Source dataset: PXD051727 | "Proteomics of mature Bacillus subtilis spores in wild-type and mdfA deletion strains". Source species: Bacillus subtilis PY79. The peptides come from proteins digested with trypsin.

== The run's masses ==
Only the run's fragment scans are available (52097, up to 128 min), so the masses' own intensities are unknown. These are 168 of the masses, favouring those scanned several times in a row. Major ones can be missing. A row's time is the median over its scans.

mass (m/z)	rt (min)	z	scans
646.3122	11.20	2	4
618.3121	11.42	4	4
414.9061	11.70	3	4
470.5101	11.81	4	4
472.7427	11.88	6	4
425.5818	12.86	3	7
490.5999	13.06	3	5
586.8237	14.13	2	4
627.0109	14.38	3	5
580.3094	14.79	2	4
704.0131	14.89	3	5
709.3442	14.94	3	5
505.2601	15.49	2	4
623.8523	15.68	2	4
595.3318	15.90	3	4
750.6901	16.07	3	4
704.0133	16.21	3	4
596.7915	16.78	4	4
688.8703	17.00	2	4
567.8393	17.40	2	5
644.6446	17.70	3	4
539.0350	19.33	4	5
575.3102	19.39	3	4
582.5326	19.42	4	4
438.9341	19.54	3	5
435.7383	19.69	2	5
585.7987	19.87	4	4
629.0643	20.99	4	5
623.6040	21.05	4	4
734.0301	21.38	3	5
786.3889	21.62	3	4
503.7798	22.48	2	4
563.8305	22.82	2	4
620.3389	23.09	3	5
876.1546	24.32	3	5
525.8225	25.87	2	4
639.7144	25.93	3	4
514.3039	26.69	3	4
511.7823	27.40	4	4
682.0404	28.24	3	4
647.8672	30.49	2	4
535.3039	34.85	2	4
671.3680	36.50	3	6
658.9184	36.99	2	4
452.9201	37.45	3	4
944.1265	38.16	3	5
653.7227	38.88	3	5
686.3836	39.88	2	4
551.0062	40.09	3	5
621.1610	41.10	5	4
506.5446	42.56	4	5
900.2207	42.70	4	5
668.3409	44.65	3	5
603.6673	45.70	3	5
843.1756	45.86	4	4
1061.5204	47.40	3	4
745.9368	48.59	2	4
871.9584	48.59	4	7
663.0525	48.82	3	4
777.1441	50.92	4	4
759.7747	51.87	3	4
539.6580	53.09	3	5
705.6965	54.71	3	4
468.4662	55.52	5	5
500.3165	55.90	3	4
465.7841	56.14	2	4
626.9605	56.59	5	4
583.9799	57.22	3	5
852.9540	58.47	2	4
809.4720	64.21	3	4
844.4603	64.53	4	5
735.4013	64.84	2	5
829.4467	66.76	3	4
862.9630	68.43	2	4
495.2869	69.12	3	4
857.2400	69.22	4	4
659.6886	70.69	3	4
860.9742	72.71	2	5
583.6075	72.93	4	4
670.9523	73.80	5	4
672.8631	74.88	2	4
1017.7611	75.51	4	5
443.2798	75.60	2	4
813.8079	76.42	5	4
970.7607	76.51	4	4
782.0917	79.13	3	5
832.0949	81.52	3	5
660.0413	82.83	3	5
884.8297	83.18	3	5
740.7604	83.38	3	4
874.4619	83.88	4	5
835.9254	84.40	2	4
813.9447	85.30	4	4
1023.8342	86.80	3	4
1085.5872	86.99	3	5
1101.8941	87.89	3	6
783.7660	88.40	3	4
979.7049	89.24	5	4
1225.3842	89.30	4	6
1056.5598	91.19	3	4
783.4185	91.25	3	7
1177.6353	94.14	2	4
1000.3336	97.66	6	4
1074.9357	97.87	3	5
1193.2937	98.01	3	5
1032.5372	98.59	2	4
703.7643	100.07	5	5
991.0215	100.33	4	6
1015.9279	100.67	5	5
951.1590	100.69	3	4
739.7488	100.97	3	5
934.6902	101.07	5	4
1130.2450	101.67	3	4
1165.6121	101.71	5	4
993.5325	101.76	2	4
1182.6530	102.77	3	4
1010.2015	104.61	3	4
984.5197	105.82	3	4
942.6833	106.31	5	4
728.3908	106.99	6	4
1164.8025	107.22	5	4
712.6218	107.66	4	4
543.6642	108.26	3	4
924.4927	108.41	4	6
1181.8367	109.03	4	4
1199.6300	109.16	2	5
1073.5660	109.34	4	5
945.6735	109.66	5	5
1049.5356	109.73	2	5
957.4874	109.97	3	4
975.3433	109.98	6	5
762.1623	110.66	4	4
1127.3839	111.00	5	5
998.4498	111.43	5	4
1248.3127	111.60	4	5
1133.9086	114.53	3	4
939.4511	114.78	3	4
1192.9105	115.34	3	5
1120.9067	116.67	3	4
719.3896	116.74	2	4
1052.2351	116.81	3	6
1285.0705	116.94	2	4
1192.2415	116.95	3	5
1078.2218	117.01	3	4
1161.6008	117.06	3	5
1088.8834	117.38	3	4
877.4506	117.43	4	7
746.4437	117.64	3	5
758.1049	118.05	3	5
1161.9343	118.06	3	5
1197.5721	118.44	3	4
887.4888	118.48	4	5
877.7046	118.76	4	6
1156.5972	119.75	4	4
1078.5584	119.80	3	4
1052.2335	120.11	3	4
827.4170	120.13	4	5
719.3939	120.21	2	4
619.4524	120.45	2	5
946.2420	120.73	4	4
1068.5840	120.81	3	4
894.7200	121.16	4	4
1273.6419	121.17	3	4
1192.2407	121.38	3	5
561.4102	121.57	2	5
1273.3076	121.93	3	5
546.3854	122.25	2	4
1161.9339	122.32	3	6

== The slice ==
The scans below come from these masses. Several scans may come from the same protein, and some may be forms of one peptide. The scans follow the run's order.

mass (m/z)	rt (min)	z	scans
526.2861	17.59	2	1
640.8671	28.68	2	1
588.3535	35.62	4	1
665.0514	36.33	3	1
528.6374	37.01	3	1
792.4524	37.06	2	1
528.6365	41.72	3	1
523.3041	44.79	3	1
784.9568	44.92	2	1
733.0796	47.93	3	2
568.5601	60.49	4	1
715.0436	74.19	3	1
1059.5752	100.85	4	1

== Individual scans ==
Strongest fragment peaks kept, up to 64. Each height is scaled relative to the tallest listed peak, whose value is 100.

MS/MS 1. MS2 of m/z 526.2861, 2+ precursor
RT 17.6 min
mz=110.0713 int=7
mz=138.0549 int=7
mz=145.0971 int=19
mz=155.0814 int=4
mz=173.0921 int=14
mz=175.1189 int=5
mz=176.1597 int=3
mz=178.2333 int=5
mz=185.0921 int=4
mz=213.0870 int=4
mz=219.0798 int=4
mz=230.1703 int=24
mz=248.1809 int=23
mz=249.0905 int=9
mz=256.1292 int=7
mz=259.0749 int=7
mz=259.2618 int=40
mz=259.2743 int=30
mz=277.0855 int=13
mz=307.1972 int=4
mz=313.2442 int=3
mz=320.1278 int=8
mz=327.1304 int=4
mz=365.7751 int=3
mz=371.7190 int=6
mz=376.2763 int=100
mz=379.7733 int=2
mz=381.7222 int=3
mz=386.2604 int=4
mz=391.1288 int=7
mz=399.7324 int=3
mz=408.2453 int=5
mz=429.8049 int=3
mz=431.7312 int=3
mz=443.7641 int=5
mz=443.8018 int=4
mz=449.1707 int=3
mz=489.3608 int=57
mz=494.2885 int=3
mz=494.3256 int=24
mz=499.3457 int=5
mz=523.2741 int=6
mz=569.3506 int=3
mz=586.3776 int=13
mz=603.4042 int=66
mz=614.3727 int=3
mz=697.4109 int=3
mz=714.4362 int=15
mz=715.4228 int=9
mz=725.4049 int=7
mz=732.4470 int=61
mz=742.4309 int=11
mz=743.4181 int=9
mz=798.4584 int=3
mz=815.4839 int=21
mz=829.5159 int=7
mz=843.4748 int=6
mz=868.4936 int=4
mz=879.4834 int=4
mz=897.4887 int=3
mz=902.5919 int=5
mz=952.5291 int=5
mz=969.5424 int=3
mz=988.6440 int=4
Peak labels: 145.0971 a2, 155.0814 b2-H2O, 173.0921 b2, 219.0798 int AM(+15.99), 230.1703 cleaved tag, 249.0905 int M(+15.99)E-CO, 256.1292 b3-CH4SO, 259.0749 int M(+15.99)E-H2O, 277.0855 int M(+15.99)E, 320.1278 b3, 376.2763 y1, 391.1288 int M(+15.99)EN, 431.7312 y5-NH3^2+, 449.1707 b4, 489.3608 y2, 494.2885 precursor-CH4SO^2+, 586.3776 y3-NH3, 603.4042 y3, 714.4362 y4-H2O, 715.4228 y4-NH3, 732.4470 y4, 815.4839 y5-CH4SO, 879.4834 y5
Proposed peptide: TAM(+15.99)ENLK(+229.16)
Probability correct: 99%
Source protein: Uncharacterized spore protein YtfJ (ytfJ, O34806)

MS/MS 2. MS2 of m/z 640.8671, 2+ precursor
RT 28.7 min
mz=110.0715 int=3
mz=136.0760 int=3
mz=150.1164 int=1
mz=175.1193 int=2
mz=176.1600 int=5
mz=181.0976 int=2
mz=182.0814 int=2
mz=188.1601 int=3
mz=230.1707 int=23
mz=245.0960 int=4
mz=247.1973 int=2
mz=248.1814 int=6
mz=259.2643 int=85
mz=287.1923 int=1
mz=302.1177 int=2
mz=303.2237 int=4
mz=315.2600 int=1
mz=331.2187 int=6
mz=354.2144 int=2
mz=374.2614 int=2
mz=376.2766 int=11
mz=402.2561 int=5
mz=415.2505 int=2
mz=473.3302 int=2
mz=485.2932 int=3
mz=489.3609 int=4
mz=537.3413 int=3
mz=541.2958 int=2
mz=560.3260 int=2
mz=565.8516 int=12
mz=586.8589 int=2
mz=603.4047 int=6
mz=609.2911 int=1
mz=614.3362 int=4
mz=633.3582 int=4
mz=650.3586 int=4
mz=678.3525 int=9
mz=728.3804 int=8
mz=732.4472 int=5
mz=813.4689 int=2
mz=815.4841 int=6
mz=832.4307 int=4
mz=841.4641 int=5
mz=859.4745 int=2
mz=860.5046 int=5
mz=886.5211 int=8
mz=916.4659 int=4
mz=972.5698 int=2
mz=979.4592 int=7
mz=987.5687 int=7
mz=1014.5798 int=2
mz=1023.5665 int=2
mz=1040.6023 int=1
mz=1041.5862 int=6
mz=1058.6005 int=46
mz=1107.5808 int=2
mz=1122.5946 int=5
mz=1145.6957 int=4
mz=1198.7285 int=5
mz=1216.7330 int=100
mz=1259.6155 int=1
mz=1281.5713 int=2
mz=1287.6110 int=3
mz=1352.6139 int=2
Against scan 1, this peptide measures about 229.16 Da heavier. The peaks in common include that scan's y1, y2, y3 and y4. Moved by the same mass: scan 1's b2 to 402.2561.
Peak labels: 230.1707 cleaved tag, 303.2237 a1, 331.2187 b1, 374.2614 a2, 376.2766 y1, 402.2561 b2, 485.2932 b3-CH4SO, 489.3609 y2, 603.4047 y3, 614.3362 b4-CH4SO, 728.3804 b5-CH4SO, 732.4472 y4, 815.4841 y5-CH4SO, 841.4641 b6-CH4SO, 886.5211 y6-CH4SO
Proposed peptide: (+229.16)-TAM(+15.99)ENLK(+229.16)
Probability correct: 90%
Source protein: Uncharacterized spore protein YtfJ (ytfJ, O34806)

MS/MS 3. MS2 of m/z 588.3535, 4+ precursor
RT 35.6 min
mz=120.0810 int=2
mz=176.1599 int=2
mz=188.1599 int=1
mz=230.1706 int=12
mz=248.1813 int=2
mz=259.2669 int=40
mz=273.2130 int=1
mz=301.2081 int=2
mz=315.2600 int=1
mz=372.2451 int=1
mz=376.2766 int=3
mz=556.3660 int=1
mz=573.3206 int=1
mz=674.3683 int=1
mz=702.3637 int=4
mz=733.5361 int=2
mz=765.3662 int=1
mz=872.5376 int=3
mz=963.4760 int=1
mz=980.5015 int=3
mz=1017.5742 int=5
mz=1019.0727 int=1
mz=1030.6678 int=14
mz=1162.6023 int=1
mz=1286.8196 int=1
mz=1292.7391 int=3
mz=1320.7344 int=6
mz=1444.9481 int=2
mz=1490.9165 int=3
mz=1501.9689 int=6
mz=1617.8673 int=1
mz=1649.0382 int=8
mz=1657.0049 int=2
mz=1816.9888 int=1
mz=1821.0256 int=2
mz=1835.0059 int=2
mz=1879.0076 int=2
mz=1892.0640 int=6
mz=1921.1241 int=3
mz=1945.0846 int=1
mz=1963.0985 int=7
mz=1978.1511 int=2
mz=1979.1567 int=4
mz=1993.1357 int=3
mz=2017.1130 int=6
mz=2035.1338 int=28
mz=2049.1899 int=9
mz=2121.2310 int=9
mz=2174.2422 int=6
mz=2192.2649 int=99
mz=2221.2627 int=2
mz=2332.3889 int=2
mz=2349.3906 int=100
Peak labels: 120.0810 Imm-F, 230.1706 cleaved tag, 273.2130 a1, 301.2081 b1, 372.2451 b2, 376.2766 y1, 573.3206 b5, 674.3683 a6, 702.3637 b6, 733.5361 y2, 963.4760 b9, 1030.6678 y5, 1292.7391 a10, 1320.7344 b10, 1444.9481 y7, 1501.9689 y8, 1617.8673 b13, 1649.0382 y9, 1979.1567 y13
Proposed peptide: (+229.16)-AAGGSEFGGK(+229.16)PAEK(+229.16)K(+229.16)
Probability correct: 90%
Source protein: Uncharacterized spore protein YtfJ (ytfJ, O34806)

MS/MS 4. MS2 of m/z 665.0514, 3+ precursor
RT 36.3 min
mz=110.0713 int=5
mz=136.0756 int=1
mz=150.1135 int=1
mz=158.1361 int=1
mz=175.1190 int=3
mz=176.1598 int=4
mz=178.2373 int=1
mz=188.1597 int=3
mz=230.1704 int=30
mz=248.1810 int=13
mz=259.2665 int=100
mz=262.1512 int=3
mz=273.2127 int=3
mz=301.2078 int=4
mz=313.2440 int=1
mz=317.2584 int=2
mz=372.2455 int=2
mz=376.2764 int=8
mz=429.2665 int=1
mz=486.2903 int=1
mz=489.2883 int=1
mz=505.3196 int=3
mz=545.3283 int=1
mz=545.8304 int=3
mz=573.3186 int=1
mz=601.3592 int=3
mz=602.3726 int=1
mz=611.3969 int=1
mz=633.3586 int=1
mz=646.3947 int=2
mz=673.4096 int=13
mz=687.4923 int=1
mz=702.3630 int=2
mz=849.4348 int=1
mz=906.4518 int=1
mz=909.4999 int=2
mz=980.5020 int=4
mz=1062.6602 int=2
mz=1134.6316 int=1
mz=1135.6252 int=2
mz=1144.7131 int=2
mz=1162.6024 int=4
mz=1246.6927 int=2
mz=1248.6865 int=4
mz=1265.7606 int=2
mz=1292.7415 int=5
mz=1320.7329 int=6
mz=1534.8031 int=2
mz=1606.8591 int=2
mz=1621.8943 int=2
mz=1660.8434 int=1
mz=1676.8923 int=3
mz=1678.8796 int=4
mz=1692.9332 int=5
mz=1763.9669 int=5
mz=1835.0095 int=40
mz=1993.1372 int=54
Compared with scan 3, this peptide measures about 357.25 Da lighter. Shared peaks include that scan's b1, b2, b5, b6, b10 and y1. Moved by the same mass: that scan's y5 to 673.4096 (y4 here), y8 to 1144.7131 (y7 here), y13 to 1621.8943 (y12 here).
Peak labels: 230.1704 cleaved tag, 273.2127 a1, 301.2078 b1, 372.2455 b2, 376.2764 y1, 429.2665 b3, 486.2903 b4, 505.3196 y2, 545.3283 a5, 573.3186 b5, 646.3947 y8^2+, 673.4096 y4, 702.3630 b6, 849.4348 b7, 906.4518 b8, 1144.7131 y7, 1292.7415 a10, 1320.7329 b10, 1621.8943 y12, 1692.9332 y13, 1993.1372 precursor
Proposed peptide: (+229.16)-AAGGSEFGGK(+229.16)PAEK(+229.16)
Probability correct: 90%
Source protein: Uncharacterized spore protein YtfJ (ytfJ, O34806)

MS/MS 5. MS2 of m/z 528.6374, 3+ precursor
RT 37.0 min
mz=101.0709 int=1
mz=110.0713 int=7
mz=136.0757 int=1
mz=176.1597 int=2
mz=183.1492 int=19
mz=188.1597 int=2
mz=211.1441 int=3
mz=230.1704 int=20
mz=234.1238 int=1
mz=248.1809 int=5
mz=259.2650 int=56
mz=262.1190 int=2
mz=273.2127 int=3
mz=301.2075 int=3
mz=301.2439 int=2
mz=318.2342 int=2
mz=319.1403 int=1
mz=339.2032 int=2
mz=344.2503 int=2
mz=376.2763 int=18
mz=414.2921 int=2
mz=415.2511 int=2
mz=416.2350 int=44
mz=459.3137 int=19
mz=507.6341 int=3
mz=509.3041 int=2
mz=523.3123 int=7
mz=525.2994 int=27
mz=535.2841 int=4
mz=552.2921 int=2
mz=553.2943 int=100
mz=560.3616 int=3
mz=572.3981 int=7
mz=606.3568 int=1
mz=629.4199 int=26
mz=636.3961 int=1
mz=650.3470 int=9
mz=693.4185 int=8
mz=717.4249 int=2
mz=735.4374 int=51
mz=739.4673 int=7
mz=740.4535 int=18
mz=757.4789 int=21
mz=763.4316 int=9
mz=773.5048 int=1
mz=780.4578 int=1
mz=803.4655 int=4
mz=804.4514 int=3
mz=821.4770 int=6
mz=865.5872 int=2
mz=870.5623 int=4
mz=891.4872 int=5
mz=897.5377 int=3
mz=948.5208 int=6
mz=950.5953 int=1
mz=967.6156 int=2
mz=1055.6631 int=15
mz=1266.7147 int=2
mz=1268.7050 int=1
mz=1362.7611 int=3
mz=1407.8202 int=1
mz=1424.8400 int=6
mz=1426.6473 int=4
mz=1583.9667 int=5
Peak labels: 101.0709 Imm-Q, 110.0713 Imm-H, 183.1492 int PI-CO, 211.1441 int PI, 230.1704 cleaved tag, 273.2127 a1, 301.2075 b1, 339.2032 int PIQ, 376.2763 y1, 416.2350 b2, 459.3137 y2-CH4SO, 523.3123 y2, 525.2994 a3, 535.2841 b3-H2O, 553.2943 b3, 572.3981 y3-CH4SO, 629.4199 y4-CH4SO, 636.3961 y3, 650.3470 b4, 693.4185 y4, 735.4374 a5, 757.4789 y5-CH4SO, 763.4316 b5, 804.4514 y5-NH3, 821.4770 y5, 870.5623 y6-CH4SO, 891.4872 b6, 948.5208 b7, 967.6156 y7-CH4SO
Proposed peptide: (+229.16)-ADHPIQGLM(+15.99)K(+229.16)
Probability correct: 99%
Source protein: Uncharacterized spore protein YtfJ (ytfJ, O34806)

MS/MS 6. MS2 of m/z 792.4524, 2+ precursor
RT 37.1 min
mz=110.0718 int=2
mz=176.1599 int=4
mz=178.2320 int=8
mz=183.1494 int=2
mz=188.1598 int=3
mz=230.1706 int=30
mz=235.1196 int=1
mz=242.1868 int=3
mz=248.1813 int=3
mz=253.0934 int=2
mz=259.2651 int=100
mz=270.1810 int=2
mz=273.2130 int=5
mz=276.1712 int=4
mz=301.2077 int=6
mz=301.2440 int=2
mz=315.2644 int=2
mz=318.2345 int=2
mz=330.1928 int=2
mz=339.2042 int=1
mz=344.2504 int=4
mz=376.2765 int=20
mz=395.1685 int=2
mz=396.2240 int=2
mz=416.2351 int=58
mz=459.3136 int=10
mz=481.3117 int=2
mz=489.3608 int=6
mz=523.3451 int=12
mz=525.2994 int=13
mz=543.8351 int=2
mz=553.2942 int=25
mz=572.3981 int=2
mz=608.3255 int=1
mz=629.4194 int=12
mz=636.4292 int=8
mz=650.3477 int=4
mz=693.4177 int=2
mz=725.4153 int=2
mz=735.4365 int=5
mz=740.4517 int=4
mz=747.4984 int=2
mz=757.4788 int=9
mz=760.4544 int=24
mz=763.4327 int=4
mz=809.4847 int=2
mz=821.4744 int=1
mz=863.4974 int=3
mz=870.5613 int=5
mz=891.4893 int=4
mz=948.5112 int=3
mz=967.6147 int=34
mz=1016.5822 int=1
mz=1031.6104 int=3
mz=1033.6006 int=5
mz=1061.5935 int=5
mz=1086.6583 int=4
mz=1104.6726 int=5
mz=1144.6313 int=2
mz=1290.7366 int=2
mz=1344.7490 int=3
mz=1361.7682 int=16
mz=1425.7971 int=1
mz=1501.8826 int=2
Same neutral mass as scan 5, in a different charge state and at about the same time. Shared peaks include that scan's b3, b4, b5, b6, b7, y1, y4 and y5.
Peak labels: 110.0718 Imm-H, 230.1706 cleaved tag, 273.2130 a1, 301.2077 b1, 339.2042 int PIQ, 376.2765 y1, 396.2240 int PIQG, 416.2351 b2, 459.3136 y2-CH4SO, 525.2994 a3, 553.2942 b3, 572.3981 y3-CH4SO, 629.4194 y4-CH4SO, 650.3477 b4, 693.4177 y4, 735.4365 a5, 757.4788 y5-CH4SO, 760.4544 precursor-CH4SO^2+, 763.4327 b5, 821.4744 y5, 863.4974 a6, 870.5613 y6-CH4SO, 891.4893 b6, 948.5112 b7, 967.6147 y7-CH4SO, 1031.6104 y7, 1033.6006 a8, 1061.5935 b8, 1104.6726 y8-CH4SO, 1144.6313 b9-CH4SO
Proposed peptide: (+229.16)-ADHPIQGLM(+15.99)K(+229.16)
Probability correct: 99%
Source protein: Uncharacterized spore protein YtfJ (ytfJ, O34806)

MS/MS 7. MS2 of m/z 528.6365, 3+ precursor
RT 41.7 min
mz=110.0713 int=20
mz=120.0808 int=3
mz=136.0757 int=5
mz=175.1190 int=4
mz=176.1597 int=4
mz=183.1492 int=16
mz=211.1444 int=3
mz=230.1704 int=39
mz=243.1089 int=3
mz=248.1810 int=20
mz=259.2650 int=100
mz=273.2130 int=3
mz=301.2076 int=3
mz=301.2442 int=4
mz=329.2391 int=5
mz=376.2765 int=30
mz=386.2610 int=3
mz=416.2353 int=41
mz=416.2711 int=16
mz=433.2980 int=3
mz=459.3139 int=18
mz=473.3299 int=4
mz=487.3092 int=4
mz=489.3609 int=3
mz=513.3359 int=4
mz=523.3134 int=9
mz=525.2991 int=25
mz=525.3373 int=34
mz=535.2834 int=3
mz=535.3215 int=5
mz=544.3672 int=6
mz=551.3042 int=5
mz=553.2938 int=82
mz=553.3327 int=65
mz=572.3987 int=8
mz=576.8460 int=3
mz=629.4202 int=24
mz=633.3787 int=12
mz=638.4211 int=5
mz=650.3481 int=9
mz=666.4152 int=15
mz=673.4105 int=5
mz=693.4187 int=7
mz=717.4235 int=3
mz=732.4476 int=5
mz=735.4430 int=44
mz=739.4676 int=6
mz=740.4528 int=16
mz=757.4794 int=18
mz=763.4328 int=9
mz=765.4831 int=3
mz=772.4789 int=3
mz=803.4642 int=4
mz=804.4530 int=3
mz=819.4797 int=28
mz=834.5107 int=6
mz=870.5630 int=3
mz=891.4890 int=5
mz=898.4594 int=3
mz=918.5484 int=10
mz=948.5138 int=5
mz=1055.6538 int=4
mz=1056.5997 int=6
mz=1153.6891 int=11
Same neutral mass as scan 6, at another charge, but 5 min later. The peaks in common include scan 6's b2, b3, b4, b5, b6, b7, y1 and y4.
Peak labels: 110.0713 Imm-H, 230.1704 cleaved tag, 273.2130 a1, 301.2076 b1, 376.2765 y1, 416.2353 b2, 459.3139 y2-CH4SO, 523.3134 y2, 525.2991 a3, 535.2834 b3-H2O, 553.2938 b3, 572.3987 y3-CH4SO, 629.4202 y4-CH4SO, 650.3481 b4, 693.4187 y4, 757.4794 y5-CH4SO, 763.4328 b5, 804.4530 y5-NH3, 870.5630 y6-CH4SO, 891.4890 b6, 948.5138 b7
Proposed peptide: (+229.16)-ADHPIQGLM(+15.99)K(+229.16)
Probability correct: 99%
Source protein: Uncharacterized spore protein YtfJ (ytfJ, O34806)

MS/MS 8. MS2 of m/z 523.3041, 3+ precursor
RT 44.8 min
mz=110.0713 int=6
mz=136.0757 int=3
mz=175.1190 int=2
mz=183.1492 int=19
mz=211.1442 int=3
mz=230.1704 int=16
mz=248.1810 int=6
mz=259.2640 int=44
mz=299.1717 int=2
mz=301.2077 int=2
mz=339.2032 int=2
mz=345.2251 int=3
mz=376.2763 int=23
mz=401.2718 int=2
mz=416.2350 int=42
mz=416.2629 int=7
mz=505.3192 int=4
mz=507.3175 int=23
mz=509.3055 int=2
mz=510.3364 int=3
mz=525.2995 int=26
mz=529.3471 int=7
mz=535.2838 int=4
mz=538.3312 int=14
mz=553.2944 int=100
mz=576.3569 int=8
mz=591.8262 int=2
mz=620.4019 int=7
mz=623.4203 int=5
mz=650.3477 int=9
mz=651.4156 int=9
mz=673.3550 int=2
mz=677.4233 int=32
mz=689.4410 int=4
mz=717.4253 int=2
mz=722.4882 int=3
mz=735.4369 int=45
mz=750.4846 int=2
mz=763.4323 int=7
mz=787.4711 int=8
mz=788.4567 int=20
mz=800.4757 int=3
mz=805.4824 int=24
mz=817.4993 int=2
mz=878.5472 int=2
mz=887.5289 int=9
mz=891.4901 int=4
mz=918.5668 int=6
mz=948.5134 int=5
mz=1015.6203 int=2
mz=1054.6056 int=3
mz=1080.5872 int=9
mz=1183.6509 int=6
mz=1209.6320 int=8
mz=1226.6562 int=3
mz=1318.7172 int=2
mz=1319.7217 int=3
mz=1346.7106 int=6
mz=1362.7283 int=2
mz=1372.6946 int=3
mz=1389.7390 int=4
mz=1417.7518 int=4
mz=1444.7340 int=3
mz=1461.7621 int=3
Relative to scan 7, the neutral mass is about 16.00 Da lighter. The peaks in common include scan 7's b1, b2, b3, b4, b5, b6, b7 and y1. Shifted by that mass: scan 7's y2 to 507.3175, y4 to 677.4233.
Peak labels: 110.0713 Imm-H, 183.1492 int PI-CO, 211.1442 int PI, 230.1704 cleaved tag, 299.1717 int IQG, 301.2077 b1, 339.2032 int PIQ, 376.2763 y1, 416.2350 b2, 507.3175 y2, 509.3055 int PIQGL, 525.2995 a3, 535.2838 b3-H2O, 553.2944 b3, 620.4019 y3, 650.3477 b4, 677.4233 y4, 735.4369 a5, 763.4323 b5, 788.4567 y5-NH3, 805.4824 y5, 891.4901 b6, 918.5668 y6, 948.5134 b7, 1015.6203 y7
Proposed peptide: (+229.16)-ADHPIQGLMK(+229.16)
Probability correct: 99%
Source protein: Uncharacterized spore protein YtfJ (ytfJ, O34806)

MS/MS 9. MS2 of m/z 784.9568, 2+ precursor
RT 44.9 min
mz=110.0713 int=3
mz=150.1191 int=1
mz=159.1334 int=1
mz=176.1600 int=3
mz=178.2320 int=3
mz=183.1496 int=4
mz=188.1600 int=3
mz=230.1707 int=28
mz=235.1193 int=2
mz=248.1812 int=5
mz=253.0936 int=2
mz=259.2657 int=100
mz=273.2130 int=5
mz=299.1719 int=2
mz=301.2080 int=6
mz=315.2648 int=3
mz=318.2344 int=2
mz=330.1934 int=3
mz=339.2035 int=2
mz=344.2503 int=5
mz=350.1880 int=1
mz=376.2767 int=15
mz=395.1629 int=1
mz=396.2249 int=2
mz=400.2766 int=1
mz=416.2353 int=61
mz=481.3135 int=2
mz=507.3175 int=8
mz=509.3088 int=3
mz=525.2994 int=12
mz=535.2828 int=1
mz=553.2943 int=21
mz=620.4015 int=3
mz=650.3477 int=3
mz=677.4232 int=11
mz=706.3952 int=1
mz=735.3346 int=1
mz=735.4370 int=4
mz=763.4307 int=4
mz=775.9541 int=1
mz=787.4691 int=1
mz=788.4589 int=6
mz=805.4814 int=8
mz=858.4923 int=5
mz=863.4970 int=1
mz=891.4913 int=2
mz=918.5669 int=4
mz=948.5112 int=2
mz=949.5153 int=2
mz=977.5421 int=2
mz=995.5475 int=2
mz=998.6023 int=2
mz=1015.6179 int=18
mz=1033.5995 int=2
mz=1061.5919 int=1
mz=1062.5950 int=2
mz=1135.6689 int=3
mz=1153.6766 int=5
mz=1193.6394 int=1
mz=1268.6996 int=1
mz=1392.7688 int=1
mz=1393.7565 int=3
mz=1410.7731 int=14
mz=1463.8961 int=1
Peak labels: 110.0713 Imm-H, 230.1707 cleaved tag, 235.1193 int HP, 253.0936 int DH, 273.2130 a1, 299.1719 int IQG, 301.2080 b1, 339.2035 int PIQ, 376.2767 y1, 396.2249 int PIQG, 416.2353 b2, 507.3175 y2, 509.3088 int PIQGL, 525.2994 a3, 535.2828 b3-H2O, 553.2943 b3, 620.4015 y3, 650.3477 b4, 677.4232 y4, 735.4370 a5, 763.4307 b5, 788.4589 y5-NH3, 805.4814 y5, 863.4970 a6, 891.4913 b6, 918.5669 y6, 948.5112 b7, 949.5153 b7 isotope, 1015.6179 y7, 1033.5995 a8, 1061.5919 b8, 1062.5950 b8 isotope
Proposed peptide: (+229.16)-ADHPIQGLMK(+229.16) via the M+1 peak
Probability correct: 99%
Source protein: Uncharacterized spore protein YtfJ (ytfJ, O34806)

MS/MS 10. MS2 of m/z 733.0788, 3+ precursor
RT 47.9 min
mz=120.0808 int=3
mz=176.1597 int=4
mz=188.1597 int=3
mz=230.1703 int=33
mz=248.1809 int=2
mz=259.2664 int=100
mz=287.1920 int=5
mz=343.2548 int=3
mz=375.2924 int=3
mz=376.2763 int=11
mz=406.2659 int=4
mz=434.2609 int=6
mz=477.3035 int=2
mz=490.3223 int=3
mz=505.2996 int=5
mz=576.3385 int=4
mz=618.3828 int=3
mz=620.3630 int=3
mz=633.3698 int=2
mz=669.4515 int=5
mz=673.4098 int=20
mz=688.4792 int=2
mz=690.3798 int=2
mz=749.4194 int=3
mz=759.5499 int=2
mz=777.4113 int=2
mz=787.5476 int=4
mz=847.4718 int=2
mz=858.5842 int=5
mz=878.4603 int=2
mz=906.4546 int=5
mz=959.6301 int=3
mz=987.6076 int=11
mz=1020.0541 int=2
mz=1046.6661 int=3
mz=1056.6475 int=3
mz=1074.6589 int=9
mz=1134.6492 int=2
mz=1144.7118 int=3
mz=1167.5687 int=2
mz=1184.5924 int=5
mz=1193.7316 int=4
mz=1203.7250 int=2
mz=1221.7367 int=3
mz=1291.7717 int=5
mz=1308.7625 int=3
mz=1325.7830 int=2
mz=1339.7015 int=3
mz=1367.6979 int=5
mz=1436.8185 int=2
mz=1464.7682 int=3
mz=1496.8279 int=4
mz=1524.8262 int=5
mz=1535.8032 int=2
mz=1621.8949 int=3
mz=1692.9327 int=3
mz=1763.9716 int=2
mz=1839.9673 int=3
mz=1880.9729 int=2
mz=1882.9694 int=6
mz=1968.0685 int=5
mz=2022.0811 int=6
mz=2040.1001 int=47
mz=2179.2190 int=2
Compared with scan 4, the neutral mass is about 204.08 Da heavier. Recurring here: scan 4's y1, y4 and y7. Shifted by that mass: scan 4's b1 to 505.2996 (b3 here), b2 to 576.3385 (b4 here), b4 to 690.3798 (b6 here), b5 to 777.4113 (b7 here), b6 to 906.4546 (b8 here).
Peak labels: 120.0808 Imm-F, 230.1703 cleaved tag, 287.1920 b1, 376.2763 y1, 406.2659 a2, 434.2609 b2, 477.3035 a3, 505.2996 b3, 576.3385 b4, 673.4098 y4, 690.3798 b6, 749.4194 a7, 777.4113 b7, 878.4603 a8, 906.4546 b8, 1144.7118 y7, 1167.5687 b11, 1291.7717 y8, 1496.8279 a12, 1524.8262 b12, 1763.9716 y14
Proposed peptide: (+229.16)-GFAAGGSEFGGK(+229.16)PAEK(+229.16)
Probability correct: 99%
Source protein: Uncharacterized spore protein YtfJ (ytfJ, O34806)

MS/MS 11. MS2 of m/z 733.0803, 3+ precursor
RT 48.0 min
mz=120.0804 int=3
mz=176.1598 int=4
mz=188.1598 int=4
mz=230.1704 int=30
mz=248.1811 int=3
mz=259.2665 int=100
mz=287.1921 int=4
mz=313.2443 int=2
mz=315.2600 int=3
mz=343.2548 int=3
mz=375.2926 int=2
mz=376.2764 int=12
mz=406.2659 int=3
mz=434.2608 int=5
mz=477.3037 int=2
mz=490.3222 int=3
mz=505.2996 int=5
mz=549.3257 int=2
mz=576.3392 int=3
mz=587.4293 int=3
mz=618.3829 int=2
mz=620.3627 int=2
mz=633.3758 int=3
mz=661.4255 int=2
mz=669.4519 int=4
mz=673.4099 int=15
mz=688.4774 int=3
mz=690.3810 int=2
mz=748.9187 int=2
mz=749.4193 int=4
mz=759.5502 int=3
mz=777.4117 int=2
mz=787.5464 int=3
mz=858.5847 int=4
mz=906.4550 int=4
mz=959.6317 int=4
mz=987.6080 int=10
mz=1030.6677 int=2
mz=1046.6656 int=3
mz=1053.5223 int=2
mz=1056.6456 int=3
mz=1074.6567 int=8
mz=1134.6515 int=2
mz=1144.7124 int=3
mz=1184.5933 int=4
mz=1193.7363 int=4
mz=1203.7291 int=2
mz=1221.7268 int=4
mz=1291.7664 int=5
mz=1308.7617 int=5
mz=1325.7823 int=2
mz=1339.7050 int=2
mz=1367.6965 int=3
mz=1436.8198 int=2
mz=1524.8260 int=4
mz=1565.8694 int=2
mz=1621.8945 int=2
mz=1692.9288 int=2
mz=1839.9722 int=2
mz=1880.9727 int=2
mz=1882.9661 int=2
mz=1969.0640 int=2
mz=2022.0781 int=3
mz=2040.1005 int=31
Same precursor as scan 10 and at about the same time. Shared peaks include that scan's b4, b6, b7, b8, b12, y1, y4 and y7.
Peak labels: 120.0804 Imm-F, 230.1704 cleaved tag, 287.1921 b1, 376.2764 y1, 406.2659 a2, 434.2608 b2, 477.3037 a3, 505.2996 b3, 576.3392 b4, 673.4099 y4, 690.3810 b6, 749.4193 a7, 777.4117 b7, 906.4550 b8, 1030.6677 y5, 1053.5223 b9, 1144.7124 y7, 1524.8260 b12, 1692.9288 b14
Proposed peptide: (+229.16)-GFAAGGSEFGGK(+229.16)PAEK(+229.16)
Probability correct: 99%
Source protein: Uncharacterized spore protein YtfJ (ytfJ, O34806)

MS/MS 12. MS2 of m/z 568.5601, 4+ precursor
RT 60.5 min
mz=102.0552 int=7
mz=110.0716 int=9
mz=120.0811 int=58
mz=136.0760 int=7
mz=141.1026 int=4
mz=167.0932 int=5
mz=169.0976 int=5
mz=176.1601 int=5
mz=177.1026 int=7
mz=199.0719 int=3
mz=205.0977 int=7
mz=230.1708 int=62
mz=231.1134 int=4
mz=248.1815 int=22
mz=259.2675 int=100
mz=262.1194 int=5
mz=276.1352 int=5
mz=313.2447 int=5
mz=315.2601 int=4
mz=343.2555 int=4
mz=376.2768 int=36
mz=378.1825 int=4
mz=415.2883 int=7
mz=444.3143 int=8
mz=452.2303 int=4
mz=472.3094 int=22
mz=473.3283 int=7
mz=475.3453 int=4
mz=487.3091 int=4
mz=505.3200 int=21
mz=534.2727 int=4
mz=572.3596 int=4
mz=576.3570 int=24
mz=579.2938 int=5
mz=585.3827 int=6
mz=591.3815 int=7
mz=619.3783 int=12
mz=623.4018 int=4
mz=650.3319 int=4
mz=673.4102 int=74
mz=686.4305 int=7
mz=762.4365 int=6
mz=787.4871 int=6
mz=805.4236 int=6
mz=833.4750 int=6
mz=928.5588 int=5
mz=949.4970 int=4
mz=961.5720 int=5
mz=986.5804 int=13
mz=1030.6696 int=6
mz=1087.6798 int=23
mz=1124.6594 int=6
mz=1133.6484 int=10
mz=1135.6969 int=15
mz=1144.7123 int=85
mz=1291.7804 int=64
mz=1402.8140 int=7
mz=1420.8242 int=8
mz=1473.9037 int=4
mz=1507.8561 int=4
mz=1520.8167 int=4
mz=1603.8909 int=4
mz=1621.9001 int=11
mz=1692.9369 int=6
Relative to scan 11, the neutral mass is about 73.99 Da heavier. Shared peaks include scan 11's y1, y4, y5 and y7. Moved by the same mass: scan 11's b3 to 579.2938 (b6 here), b4 to 650.3319 (b7 here).
Peak labels: 102.0552 Imm-E, 120.0811 Imm-F, 141.1026 int PA-CO, 169.0976 int PA, 177.1026 int GF-CO, 205.0977 int GF, 230.1708 cleaved tag, 262.1194 int GFG, 276.1352 int GFA, 376.2768 y1, 415.2883 int GK(+229.16), 472.3094 int GGK(+229.16), 487.3091 y2-H2O, 505.3200 y2, 576.3570 y3, 579.2938 b6, 619.3783 int FGGK(+229.16), 650.3319 b7, 673.4102 y4, 1030.6696 y5, 1144.7123 y7, 1291.7804 y8, 1402.8140 y9-H2O, 1420.8242 y9, 1507.8561 y10, 1603.8909 y12-H2O, 1621.9001 y12, 1692.9369 y13
Proposed peptide: VGFGFAAGGSEFGGK(+229.16)PAEK(+229.16)
Probability correct: 99%
Source protein: Uncharacterized spore protein YtfJ (ytfJ, O34806)

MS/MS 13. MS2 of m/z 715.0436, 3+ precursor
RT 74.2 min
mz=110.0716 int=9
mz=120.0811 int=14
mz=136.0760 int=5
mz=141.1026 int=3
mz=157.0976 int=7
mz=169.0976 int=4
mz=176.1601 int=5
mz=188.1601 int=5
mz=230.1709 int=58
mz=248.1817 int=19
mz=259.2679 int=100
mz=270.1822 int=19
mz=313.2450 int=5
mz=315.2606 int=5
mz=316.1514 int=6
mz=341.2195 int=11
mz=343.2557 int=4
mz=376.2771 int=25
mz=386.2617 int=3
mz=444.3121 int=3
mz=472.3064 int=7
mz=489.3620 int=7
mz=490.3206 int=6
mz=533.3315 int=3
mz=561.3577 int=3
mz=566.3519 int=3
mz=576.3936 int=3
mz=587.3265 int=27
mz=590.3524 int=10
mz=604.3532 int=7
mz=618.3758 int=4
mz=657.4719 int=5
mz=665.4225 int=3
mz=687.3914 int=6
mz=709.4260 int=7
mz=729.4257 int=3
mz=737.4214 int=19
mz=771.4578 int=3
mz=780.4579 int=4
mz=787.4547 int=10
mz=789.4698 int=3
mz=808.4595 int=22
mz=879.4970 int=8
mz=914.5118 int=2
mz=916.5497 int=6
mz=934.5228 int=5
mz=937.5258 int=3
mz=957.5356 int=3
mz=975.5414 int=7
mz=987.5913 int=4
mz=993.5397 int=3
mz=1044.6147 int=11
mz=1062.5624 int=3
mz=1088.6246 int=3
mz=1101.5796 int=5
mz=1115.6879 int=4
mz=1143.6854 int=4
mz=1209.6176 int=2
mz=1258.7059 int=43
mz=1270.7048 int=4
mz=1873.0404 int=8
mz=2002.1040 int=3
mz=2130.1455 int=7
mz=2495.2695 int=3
Peak labels: 120.0811 Imm-F, 230.1709 cleaved tag, 316.1514 y3, 386.2617 b2, 533.3315 b3, 590.3524 b4, 709.4260 a5, 737.4214 b5, 787.4547 y6, 808.4595 b6, 879.4970 b7, 934.5228 y7, 993.5397 b9, 1062.5624 b10-H2O, 1209.6176 b11
Proposed peptide: (+229.16)-VGFGFAAGGSEFGGK(+229.16)PAE
Probability correct: 99%
Source protein: Uncharacterized spore protein YtfJ (ytfJ, O34806)

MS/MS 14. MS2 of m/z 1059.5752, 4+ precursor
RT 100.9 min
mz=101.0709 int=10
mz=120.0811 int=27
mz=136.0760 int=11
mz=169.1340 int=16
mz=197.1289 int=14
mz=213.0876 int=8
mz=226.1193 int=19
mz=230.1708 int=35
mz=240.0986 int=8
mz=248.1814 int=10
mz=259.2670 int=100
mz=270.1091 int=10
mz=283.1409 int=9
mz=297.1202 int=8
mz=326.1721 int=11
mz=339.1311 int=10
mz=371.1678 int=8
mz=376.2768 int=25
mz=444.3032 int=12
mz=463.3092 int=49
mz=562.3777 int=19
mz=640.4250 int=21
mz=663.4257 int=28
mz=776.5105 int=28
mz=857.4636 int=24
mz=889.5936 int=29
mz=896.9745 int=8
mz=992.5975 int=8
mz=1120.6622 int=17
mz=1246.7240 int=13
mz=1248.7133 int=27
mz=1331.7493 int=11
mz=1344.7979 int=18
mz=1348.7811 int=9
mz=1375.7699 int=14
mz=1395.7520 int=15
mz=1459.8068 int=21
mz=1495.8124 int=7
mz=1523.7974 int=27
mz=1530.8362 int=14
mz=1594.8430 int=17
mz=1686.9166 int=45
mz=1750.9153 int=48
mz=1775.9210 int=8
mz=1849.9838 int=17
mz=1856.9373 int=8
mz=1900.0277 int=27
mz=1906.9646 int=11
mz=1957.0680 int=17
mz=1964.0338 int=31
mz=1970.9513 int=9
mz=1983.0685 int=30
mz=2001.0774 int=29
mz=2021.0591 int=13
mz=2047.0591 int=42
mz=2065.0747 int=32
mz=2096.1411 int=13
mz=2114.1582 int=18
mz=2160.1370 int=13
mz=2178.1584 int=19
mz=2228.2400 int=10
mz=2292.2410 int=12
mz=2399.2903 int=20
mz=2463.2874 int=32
Peak labels: 230.1708 cleaved tag, 270.1091 int GDP, 326.1721 int PVE, 376.2768 y1, 463.3092 y2, 562.3777 y3, 663.4257 y4, 776.5105 y5, 889.5936 y6, 1246.7240 b7, 1344.7979 y11, 1375.7699 b8, 1686.9166 b11-CH4SO, 1750.9153 b11, 1849.9838 b12, 1900.0277 b13-CH4SO, 1964.0338 b13, 2001.0774 b14-CH4SO, 2047.0591 b14-H2O, 2065.0747 b14, 2114.1582 b15-CH4SO, 2160.1370 b15-H2O, 2178.1584 b15, 2399.2903 b18-CH4SO, 2463.2874 b18
Proposed peptide: (+229.16)-TAMENLK(+229.16)EM(+15.99)IDVNTIIGDPVETPDGSVILTVSK(+229.16) via the M+2 peak
Probability correct: 85%
Source protein: Uncharacterized spore protein YtfJ (ytfJ, O34806)

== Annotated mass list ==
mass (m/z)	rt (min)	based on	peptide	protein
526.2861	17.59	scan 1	TAM(+15.99)ENLK(+229.16)	ytfJ
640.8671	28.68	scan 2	(+229.16)-TAM(+15.99)ENLK(+229.16)	ytfJ
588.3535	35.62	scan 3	(+229.16)-AAGGSEFGGK(+229.16)PAEK(+229.16)K(+229.16)	ytfJ
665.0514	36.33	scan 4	(+229.16)-AAGGSEFGGK(+229.16)PAEK(+229.16)	ytfJ
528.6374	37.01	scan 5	(+229.16)-ADHPIQGLM(+15.99)K(+229.16)	ytfJ
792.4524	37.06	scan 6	(+229.16)-ADHPIQGLM(+15.99)K(+229.16)	ytfJ
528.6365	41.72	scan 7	(+229.16)-ADHPIQGLM(+15.99)K(+229.16)	ytfJ
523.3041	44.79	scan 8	(+229.16)-ADHPIQGLMK(+229.16)	ytfJ
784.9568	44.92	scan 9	(+229.16)-ADHPIQGLMK(+229.16) via the M+1 peak	ytfJ
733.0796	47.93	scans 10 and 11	(+229.16)-GFAAGGSEFGGK(+229.16)PAEK(+229.16)	ytfJ
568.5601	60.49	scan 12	VGFGFAAGGSEFGGK(+229.16)PAEK(+229.16)	ytfJ
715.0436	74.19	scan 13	(+229.16)-VGFGFAAGGSEFGGK(+229.16)PAE	ytfJ
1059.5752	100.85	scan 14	(+229.16)-TAMENLK(+229.16)EM(+15.99)IDVNTIIGDPVETPDGSVILTVSK(+229.16) via the M+2 peak	ytfJ

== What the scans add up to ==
- Scans 1, 2, 3, 4, 5, 6, 7, 8, 9, 10, 11, 12, 13 and 14: 8 peptides of Uncharacterized spore protein YtfJ (ytfJ, O34806). These scans cover residues 2-64 of its 151 residues.